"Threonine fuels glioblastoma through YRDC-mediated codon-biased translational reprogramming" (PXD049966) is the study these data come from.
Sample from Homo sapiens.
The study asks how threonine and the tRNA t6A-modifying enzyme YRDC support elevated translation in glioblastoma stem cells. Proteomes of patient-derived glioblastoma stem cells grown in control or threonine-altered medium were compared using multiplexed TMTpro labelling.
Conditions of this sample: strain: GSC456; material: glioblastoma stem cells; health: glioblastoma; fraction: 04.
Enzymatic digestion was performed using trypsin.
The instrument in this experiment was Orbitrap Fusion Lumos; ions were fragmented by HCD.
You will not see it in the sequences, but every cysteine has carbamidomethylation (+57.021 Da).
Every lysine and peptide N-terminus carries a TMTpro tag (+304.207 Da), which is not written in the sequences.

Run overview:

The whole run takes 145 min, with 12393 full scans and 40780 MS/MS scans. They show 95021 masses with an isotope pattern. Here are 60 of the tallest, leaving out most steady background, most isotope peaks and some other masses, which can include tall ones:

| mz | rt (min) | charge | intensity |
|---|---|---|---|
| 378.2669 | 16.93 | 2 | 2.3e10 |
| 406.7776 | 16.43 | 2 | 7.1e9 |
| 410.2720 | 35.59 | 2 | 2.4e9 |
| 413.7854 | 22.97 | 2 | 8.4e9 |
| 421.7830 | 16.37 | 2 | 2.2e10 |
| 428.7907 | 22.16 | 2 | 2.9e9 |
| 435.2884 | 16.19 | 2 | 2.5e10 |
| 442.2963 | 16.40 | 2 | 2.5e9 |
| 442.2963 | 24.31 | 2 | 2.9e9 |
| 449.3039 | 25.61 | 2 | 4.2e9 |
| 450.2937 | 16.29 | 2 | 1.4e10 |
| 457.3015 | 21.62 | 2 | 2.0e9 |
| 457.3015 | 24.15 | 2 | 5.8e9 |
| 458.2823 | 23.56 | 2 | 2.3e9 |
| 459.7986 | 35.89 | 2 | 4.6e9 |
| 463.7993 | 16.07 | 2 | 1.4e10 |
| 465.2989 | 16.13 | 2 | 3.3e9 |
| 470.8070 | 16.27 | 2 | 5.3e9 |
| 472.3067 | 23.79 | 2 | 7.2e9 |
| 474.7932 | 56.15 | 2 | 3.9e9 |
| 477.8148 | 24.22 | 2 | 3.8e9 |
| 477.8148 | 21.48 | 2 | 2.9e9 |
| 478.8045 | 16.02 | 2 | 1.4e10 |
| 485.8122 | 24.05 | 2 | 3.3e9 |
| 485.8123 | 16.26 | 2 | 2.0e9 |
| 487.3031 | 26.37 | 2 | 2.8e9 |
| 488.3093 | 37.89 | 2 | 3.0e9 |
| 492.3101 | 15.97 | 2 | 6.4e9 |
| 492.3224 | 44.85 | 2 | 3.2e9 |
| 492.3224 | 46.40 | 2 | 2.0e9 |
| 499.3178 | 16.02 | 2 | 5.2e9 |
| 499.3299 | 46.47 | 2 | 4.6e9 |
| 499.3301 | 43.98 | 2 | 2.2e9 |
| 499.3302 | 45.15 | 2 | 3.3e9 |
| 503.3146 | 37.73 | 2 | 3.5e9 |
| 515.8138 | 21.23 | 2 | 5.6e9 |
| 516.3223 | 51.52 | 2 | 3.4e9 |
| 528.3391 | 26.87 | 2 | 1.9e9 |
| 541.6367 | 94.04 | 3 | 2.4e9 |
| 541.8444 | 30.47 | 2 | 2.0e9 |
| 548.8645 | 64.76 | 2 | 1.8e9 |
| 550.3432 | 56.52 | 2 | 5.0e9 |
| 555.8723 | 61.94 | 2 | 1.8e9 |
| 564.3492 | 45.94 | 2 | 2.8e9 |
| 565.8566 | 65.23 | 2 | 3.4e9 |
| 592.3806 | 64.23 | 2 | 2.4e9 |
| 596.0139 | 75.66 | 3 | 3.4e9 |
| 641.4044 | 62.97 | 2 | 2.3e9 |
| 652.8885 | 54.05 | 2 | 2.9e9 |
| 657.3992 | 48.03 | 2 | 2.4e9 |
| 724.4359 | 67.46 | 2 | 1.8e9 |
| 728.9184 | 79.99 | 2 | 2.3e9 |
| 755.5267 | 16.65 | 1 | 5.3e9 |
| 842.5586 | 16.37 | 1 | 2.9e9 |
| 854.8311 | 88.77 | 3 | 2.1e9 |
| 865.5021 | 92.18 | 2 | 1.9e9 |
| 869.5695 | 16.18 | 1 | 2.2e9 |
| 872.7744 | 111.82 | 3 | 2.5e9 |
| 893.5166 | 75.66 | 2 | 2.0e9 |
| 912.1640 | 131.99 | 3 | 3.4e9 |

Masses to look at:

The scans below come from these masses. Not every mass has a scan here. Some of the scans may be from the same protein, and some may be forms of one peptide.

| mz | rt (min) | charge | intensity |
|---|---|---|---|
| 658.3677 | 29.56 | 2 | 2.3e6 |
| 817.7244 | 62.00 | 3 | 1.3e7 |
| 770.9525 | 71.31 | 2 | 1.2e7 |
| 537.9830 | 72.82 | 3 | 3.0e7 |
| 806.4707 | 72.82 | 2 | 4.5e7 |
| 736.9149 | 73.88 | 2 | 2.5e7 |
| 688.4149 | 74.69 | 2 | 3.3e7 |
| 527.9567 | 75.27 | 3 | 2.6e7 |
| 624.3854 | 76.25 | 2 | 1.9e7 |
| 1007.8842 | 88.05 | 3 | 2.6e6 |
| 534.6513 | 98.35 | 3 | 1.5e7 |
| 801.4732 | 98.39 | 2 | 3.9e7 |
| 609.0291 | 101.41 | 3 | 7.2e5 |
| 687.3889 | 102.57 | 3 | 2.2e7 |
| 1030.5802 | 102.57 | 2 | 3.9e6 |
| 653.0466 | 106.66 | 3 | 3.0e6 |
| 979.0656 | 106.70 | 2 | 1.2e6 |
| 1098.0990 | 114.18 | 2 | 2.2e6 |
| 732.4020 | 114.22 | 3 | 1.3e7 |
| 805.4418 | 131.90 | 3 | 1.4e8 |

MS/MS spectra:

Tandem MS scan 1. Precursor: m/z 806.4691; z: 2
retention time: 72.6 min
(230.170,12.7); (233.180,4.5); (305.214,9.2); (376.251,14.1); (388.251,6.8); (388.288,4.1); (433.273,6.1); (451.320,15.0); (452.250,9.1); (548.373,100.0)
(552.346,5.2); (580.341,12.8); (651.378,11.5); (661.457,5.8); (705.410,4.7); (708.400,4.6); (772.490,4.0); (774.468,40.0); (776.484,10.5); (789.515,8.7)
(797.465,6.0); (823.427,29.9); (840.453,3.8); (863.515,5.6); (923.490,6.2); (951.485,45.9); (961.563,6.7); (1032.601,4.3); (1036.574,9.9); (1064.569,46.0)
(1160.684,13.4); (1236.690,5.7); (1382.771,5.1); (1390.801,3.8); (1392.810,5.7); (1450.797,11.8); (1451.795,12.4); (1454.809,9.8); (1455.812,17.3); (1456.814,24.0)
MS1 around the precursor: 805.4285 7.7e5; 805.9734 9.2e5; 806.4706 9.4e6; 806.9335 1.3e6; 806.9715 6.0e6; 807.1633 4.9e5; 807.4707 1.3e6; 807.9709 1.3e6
Peak labels:
ion	m/z
y_1	451.32
y_2	548.37
y_3	661.46
y_4	789.52
y_6	961.56
y_7	1032.60
y_9	1236.69
b_1	376.25
b_2	433.27
b_3	580.34
b_4	651.38
b_5	708.40
b_6	823.43
b_7	951.49
b_8	1064.57
y_4-NH3	772.49
a_3	552.35
a_7	923.49
a_8	1036.57
prec-H2O 2+	797.47
intact tag	305.21
Likeliest peptide: AGFAGDQIPK (firm)
From: Beta-centractin (ACTR1B, P42025) (or a close relative)

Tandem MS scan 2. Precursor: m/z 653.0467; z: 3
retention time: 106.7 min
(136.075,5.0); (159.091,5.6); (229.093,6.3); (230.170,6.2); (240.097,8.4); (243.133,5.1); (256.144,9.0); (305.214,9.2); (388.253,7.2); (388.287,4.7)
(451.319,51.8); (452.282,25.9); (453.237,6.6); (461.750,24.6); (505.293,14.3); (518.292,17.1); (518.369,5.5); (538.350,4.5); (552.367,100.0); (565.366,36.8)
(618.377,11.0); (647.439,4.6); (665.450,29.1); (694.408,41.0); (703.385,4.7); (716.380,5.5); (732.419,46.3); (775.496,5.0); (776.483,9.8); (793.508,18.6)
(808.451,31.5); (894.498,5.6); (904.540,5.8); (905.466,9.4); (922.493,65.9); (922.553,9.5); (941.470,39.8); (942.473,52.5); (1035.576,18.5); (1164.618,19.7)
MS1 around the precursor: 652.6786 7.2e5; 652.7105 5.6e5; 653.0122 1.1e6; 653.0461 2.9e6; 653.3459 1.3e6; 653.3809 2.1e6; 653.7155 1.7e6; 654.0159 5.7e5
Peak labels:
ion	m/z
y_1	451.32
y_2	552.37
y_3	665.45
y_4	793.51
y_5	922.55
b_1	452.28
b_2	565.37
b_3	694.41
b_4	808.45
b_5	922.49
b_6	1035.58
b_7	1164.62
y_3-H2O	647.44
y_4-H2O	775.50
y_4-NH3	776.48
y_4-H2O 2+	388.25
y_5-H2O	904.54
b_5-NH3	905.47
a_5	894.50
int. NN	229.09
int. LE	243.13
intact tag	305.21
Likeliest peptide: FLENNLEQLTK (firm)
From: Kinesin-1 heavy chain (KIF5B, P33176) (or a close relative)

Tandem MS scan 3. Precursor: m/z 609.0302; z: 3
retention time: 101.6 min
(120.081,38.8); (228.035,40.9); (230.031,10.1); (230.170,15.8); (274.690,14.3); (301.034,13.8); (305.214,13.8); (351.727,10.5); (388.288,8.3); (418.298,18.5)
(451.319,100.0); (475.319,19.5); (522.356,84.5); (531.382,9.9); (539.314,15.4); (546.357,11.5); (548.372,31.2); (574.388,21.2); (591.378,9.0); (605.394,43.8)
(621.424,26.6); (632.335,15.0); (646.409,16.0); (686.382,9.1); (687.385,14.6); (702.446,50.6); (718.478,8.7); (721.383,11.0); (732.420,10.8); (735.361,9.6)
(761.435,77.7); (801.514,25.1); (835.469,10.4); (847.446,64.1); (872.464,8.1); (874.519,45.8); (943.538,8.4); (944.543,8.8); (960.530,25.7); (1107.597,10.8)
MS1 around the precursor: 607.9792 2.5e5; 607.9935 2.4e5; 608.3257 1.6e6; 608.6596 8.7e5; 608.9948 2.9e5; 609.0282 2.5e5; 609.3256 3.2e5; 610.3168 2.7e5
Peak labels:
ion	m/z
y_1	451.32
y_2	548.37
y_2 2+	274.69
y_3	605.39
y_4	718.48
b_3	546.36
b_5	732.42
b_6	847.45
b_7	960.53
b_8	1107.60
immonium F	120.08
intact tag	305.21
Likeliest peptide: GALEGDLFIGPK (fair); GALEGDIFIGPK (speculative)
I/L variants: identical fragment masses.
From: Beta-centractin (ACTR1B, P42025) (or a close relative)

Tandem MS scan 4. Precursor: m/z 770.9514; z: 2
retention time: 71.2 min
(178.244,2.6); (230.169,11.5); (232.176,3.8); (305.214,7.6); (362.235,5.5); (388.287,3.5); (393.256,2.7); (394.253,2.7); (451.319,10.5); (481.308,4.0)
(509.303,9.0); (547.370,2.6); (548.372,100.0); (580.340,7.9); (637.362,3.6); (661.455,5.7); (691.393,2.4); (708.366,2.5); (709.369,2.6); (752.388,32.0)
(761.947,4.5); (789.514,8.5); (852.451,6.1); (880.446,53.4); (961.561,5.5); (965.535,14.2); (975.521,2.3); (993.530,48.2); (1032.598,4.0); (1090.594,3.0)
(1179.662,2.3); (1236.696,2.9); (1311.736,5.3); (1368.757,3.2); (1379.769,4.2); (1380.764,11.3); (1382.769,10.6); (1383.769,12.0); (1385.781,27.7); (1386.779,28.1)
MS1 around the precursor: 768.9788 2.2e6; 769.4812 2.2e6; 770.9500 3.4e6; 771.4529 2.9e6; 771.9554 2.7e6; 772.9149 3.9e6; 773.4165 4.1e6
Against scan 1, the neutral mass is about 71.04 Da lighter. Recurring here: that scan's y_1, y_2, y_3, y_4, y_6 and y_7. Moved by the same mass: that scan's b_2 to 362.24 (b_1 here), b_3 to 509.30 (b_2 here), b_4 to 580.34 (b_3 here), b_5 to 637.36 (b_4 here), b_6 to 752.39 (b_5 here).
Peak labels:
ion	m/z
y_1	451.32
y_2	548.37
y_3	661.46
y_4	789.51
y_6	961.56
y_7	1032.60
y_8	1179.66
b_1	362.24
b_2	509.30
b_3	580.34
b_4	637.36
b_5	752.39
b_6	880.45
b_7	993.53
b_7-H2O	975.52
a_2	481.31
a_6	852.45
a_7	965.54
prec-H2O 2+	761.95
intact tag	305.21
Likeliest peptide: GFAGDQIPK (firm)
From: Beta-centractin (ACTR1B, P42025) (or a close relative)

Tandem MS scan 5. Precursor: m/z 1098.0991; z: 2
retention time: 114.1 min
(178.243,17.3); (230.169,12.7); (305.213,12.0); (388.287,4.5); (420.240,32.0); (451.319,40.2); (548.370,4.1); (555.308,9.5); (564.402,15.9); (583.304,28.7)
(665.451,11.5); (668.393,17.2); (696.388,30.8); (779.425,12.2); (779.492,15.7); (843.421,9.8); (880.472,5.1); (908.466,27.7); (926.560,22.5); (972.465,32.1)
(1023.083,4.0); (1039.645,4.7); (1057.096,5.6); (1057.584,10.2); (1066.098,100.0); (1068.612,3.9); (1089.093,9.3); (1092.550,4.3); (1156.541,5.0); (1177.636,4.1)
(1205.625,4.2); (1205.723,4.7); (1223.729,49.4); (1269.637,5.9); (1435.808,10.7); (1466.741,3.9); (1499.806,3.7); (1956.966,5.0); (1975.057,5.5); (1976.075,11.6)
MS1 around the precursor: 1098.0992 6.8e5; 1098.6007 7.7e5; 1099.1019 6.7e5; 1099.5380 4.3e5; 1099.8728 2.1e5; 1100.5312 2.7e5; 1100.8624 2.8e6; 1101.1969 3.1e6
Peak labels:
ion	m/z
y_1	451.32
y_2	564.40
y_3	665.45
y_4	779.49
y_5	926.56
y_6	1039.65
y_8	1223.73
y_10	1499.81
b_1	420.24
b_2	583.30
b_3	696.39
b_4	843.42
b_5	972.47
b_7	1156.54
b_8	1269.64
y_8-H2O	1205.72
y_10-CH4SO	1435.81
b_4-CH4SO	779.43
b_5-CH4SO	908.47
b_7-CH4SO	1092.55
b_10-CH4SO	1466.74
a_2	555.31
a_3	668.39
prec-CH4SO 2+	1066.10
prec-H2O 2+	1089.09
intact tag	305.21
Likeliest peptide: DYIM(+15.99)EPSIFNTLK (firm)
From: Negative elongation factor C/D (NELFCD, Q8IXH7)

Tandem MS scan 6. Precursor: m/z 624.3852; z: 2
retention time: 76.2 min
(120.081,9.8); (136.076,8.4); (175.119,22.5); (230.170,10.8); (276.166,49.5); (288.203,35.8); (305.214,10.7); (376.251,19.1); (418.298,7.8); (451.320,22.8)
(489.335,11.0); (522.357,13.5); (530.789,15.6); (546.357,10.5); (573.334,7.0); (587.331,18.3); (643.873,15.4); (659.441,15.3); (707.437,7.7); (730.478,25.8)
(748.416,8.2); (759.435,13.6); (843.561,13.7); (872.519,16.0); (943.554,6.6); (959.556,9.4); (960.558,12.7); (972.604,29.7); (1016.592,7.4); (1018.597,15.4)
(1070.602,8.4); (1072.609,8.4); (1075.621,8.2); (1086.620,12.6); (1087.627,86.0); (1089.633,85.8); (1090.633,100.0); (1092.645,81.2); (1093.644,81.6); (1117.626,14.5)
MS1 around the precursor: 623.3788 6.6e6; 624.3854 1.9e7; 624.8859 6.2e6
Peak labels:
ion	m/z
y_1	175.12
y_2	276.17
y_7	759.44
y_8	872.52
b_1	376.25
b_2	489.34
b_3	546.36
b_4	659.44
b_5	730.48
b_6	843.56
b_7	972.60
intact tag	305.21
Likeliest peptide: AIGIALETR (firm)
From: 26S proteasome non-ATPase regulatory subunit 1 (PSMD1, Q99460)

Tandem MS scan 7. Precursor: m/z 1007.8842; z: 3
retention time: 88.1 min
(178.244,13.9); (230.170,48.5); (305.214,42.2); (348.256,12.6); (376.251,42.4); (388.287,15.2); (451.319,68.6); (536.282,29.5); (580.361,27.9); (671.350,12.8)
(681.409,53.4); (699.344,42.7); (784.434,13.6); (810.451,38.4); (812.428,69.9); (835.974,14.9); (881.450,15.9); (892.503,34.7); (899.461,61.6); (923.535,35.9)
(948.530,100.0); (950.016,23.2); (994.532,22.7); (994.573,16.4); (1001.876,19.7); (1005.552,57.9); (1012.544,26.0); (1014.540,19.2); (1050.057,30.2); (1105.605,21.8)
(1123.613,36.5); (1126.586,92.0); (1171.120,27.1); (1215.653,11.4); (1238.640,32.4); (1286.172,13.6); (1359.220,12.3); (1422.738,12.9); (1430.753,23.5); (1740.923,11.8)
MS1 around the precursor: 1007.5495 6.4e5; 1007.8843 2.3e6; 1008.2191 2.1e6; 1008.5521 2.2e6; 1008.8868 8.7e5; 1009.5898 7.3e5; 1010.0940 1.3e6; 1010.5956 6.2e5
Peak labels:
ion	m/z
y_1	451.32
y_2	580.36
y_3	681.41
y_4	810.45
y_5	923.54
y_6	994.57
y_7	1123.61
y_8	1238.64
y_9 2+	835.97
y_11 2+	948.53
y_12 2+	1005.55
y_14 2+	1105.61
b_1	376.25
b_2	536.28
b_3	699.34
b_4	812.43
b_5	899.46
b_6	1012.54
b_7	1126.59
b_10 2+	892.50
b_11 2+	950.02
b_12 2+	1014.54
b_13 2+	1050.06
b_15 2+	1171.12
b_17 2+	1286.17
b_5-H2O	881.45
b_6-H2O	994.53
a_1	348.26
a_3	671.35
a_4	784.43
prec-H2O 3+	1001.88
intact tag	305.21
Likeliest peptide: ACYLSINPQKDEALETEK (firm)
From: Beta-centractin (ACTR1B, P42025)

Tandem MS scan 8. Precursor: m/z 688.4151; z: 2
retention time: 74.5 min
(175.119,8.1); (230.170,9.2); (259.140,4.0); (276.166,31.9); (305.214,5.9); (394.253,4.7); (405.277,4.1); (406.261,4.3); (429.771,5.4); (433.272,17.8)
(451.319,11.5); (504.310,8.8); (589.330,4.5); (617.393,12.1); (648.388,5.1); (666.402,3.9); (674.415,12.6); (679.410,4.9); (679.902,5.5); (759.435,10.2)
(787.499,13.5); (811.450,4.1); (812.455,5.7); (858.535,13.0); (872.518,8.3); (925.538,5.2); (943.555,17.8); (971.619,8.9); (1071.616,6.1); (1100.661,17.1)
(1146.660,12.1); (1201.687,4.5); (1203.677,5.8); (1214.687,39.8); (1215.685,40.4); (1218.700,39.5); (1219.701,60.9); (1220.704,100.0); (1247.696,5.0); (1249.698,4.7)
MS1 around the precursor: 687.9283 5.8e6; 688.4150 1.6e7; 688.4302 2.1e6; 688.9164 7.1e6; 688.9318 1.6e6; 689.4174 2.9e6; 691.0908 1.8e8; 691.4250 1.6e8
Relative to scan 6, the neutral mass is about 128.06 Da heavier. The peaks in common include scan 6's y_1, y_2, y_7 and y_8. Moved by the same mass: that scan's b_1 to 504.31 (b_2 here), b_2 to 617.39 (b_3 here), b_3 to 674.42 (b_4 here), b_4 to 787.50 (b_5 here), b_5 to 858.54 (b_6 here).
Peak labels:
ion	m/z
y_1	175.12
y_2	276.17
y_5	589.33
y_7	759.44
y_8	872.52
y_9	943.56
b_1	433.27
b_2	504.31
b_3	617.39
b_4	674.42
b_5	787.50
b_6	858.54
b_7	971.62
b_8	1100.66
y_2-NH3	259.14
y_9-H2O	925.54
a_1	405.28
prec-H2O 2+	679.41
prec-NH3 2+	679.90
intact tag	305.21
Likeliest peptide: QAIGIALETR (firm)
From: 26S proteasome non-ATPase regulatory subunit 1 (PSMD1, Q99460)

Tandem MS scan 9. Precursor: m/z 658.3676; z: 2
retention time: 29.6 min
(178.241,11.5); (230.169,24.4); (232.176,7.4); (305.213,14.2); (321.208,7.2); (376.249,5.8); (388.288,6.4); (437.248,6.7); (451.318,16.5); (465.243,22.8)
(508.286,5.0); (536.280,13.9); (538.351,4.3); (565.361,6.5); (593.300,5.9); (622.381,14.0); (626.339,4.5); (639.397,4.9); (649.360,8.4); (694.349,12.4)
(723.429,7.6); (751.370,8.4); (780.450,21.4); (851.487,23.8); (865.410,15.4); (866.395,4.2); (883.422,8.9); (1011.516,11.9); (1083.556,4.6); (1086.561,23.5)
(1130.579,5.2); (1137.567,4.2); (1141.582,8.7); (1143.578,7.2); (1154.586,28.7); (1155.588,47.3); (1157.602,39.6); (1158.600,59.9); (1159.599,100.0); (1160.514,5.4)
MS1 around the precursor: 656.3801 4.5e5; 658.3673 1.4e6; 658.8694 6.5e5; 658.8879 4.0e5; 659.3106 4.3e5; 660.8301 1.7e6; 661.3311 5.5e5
Peak labels:
ion	m/z
y_1	451.32
y_2	565.36
y_3	622.38
y_4	723.43
y_5	780.45
y_6	851.49
b_1	465.24
b_2	536.28
b_3	593.30
b_4	694.35
b_5	751.37
b_6	865.41
a_1	437.25
a_2	508.29
prec-H2O 2+	649.36
intact tag	305.21
Likeliest peptide: CAGTGNK (firm)
From: 26S proteasome non-ATPase regulatory subunit 1 (PSMD1, Q99460)

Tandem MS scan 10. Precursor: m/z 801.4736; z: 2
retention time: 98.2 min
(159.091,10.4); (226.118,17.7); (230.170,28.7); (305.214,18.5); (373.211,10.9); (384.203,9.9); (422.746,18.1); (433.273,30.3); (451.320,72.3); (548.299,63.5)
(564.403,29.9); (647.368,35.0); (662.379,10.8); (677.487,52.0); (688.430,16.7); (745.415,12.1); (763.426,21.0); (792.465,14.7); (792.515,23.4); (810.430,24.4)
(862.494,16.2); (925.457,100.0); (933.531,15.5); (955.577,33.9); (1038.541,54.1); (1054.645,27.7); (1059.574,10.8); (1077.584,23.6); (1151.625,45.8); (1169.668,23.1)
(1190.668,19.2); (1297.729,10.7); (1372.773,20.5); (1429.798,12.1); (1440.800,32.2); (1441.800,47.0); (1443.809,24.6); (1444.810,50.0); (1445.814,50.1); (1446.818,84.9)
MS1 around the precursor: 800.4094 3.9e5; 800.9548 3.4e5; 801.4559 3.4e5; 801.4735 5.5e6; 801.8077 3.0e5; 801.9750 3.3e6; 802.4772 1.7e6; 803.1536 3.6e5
Peak labels:
ion	m/z
y_1	451.32
y_2	564.40
y_3	677.49
y_4	792.52
y_5	955.58
y_6	1054.65
y_7	1169.67
b_1	433.27
b_2	548.30
b_3	647.37
b_4	810.43
b_5	925.46
b_6	1038.54
b_7	1151.63
prec-H2O 2+	792.47
intact tag	305.21
Likeliest peptide: QDVYDLLK (firm)
From: 26S proteasome non-ATPase regulatory subunit 1 (PSMD1, Q99460)

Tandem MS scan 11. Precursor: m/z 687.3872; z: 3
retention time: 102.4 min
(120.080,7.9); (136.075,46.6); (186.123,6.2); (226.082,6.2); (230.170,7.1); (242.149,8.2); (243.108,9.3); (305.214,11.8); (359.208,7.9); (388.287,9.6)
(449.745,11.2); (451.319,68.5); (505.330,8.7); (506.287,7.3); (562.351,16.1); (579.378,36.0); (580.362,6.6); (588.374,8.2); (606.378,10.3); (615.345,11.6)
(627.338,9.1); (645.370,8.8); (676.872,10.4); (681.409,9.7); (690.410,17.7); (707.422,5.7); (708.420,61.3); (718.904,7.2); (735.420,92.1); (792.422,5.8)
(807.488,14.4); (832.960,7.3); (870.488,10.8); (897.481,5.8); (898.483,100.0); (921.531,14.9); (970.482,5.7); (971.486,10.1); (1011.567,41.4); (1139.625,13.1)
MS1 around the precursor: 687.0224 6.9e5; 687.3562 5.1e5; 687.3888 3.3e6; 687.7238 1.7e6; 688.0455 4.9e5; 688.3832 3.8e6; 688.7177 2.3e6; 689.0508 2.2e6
Peak labels:
ion	m/z
y_1	451.32
y_2	579.38
y_3	708.42
y_4	807.49
y_5	921.53
b_2	505.33
b_3	606.38
b_4	735.42
b_5	898.48
b_6	1011.57
b_7	1139.63
y_2-NH3	562.35
y_3-H2O	690.41
a_4	707.42
a_5	870.49
int. LQ	242.15
int. QN	243.11
immonium Y	136.08
intact tag	305.21
Likeliest peptide: SLTEYLQNVEQK (firm)
From: Kinesin-1 heavy chain (KIF5B, P33176)

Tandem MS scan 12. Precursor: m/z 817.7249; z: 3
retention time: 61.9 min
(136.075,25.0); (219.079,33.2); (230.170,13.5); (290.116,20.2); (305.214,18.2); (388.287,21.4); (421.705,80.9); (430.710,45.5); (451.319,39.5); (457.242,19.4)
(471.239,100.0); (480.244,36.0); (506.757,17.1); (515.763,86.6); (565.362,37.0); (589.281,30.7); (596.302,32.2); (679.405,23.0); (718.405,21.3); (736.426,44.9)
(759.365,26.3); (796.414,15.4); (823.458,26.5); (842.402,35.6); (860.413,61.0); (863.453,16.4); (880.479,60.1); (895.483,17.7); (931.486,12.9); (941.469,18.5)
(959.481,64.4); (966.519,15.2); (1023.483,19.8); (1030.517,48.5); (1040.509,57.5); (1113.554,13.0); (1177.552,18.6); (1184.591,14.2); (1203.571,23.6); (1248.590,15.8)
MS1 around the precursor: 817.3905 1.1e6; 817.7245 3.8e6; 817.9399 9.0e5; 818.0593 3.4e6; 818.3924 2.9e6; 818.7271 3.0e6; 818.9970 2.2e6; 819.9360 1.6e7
Peak labels:
ion	m/z
y_1	451.32
y_2	565.36
y_3	679.41
y_4	736.43
y_5	823.46
y_6	880.48
y_7	1040.51
y_8	1203.57
b_3	596.30
b_4	759.37
b_5	860.41
b_6	959.48
b_7	1030.52
b_8	1177.55
b_9	1248.59
y_6-NH3	863.45
y_7-NH3	1023.48
b_5-CH4SO	796.41
b_5-H2O	842.40
b_6-CH4SO	895.48
b_6-H2O	941.47
b_7-CH4SO	966.52
b_8-CH4SO	1113.55
b_9-CH4SO	1184.59
a_6	931.49
int. AM(+15.99)	219.08
int. AM(+15.99)A	290.12
immonium Y	136.08
intact tag	305.21
Likeliest peptide: SGM(+15.99)YTVAM(+15.99)AYCGSGNNK (firm)
From: 26S proteasome non-ATPase regulatory subunit 1 (PSMD1, Q99460)

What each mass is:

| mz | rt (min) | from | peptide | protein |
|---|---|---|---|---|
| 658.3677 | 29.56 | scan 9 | CAGTGNK | PSMD1 |
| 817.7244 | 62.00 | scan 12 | SGM(+15.99)YTVAM(+15.99)AYCGSGNNK | PSMD1 |
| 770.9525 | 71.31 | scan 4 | GFAGDQIPK | ACTR1B (or a close relative) |
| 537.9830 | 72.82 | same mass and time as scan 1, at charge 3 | AGFAGDQIPK | ACTR1B (or a close relative) |
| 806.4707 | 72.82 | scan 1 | AGFAGDQIPK | ACTR1B (or a close relative) |
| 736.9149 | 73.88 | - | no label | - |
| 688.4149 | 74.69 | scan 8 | QAIGIALETR | PSMD1 |
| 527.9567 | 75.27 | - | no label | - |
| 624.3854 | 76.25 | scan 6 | AIGIALETR | PSMD1 |
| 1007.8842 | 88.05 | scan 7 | ACYLSINPQKDEALETEK | ACTR1B |
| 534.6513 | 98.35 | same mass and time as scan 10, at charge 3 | QDVYDLLK | PSMD1 |
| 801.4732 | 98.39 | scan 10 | QDVYDLLK | PSMD1 |
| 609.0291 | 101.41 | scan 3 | GALEGDLFIGPK (I or L uncertain) | ACTR1B (or a close relative) |
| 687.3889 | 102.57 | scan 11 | SLTEYLQNVEQK | KIF5B |
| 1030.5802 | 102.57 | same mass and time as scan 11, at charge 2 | SLTEYLQNVEQK | KIF5B |
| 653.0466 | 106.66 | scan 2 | FLENNLEQLTK | KIF5B (or a close relative) |
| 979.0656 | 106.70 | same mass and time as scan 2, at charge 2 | FLENNLEQLTK | KIF5B (or a close relative) |
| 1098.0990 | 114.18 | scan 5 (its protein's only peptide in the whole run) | DYIM(+15.99)EPSIFNTLK | NELFCD (rests on one peptide) |
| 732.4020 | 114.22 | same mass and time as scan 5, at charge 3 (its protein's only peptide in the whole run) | DYIM(+15.99)EPSIFNTLK | NELFCD (rests on one peptide) |
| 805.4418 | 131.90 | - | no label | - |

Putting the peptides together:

- Scans 1, 3, 4 and 7: 4 peptides of Beta-centractin (ACTR1B, P42025). These scans cover residues 23-32, 50-61 and 221-238 of its 376 residues. 3 of the peptides could also come from a close relative.
- Scans 2 and 11: 2 peptides of Kinesin-1 heavy chain (KIF5B, P33176). These scans cover residues 645-656 and 834-844 of its 963 residues. 1 of the peptides could also come from a close relative.
- Scans 6, 8, 9, 10 and 12: 5 peptides of 26S proteasome non-ATPase regulatory subunit 1 (PSMD1, Q99460). These scans cover residues 149-158, 491-498, 581-597 and 660-666 of its 953 residues.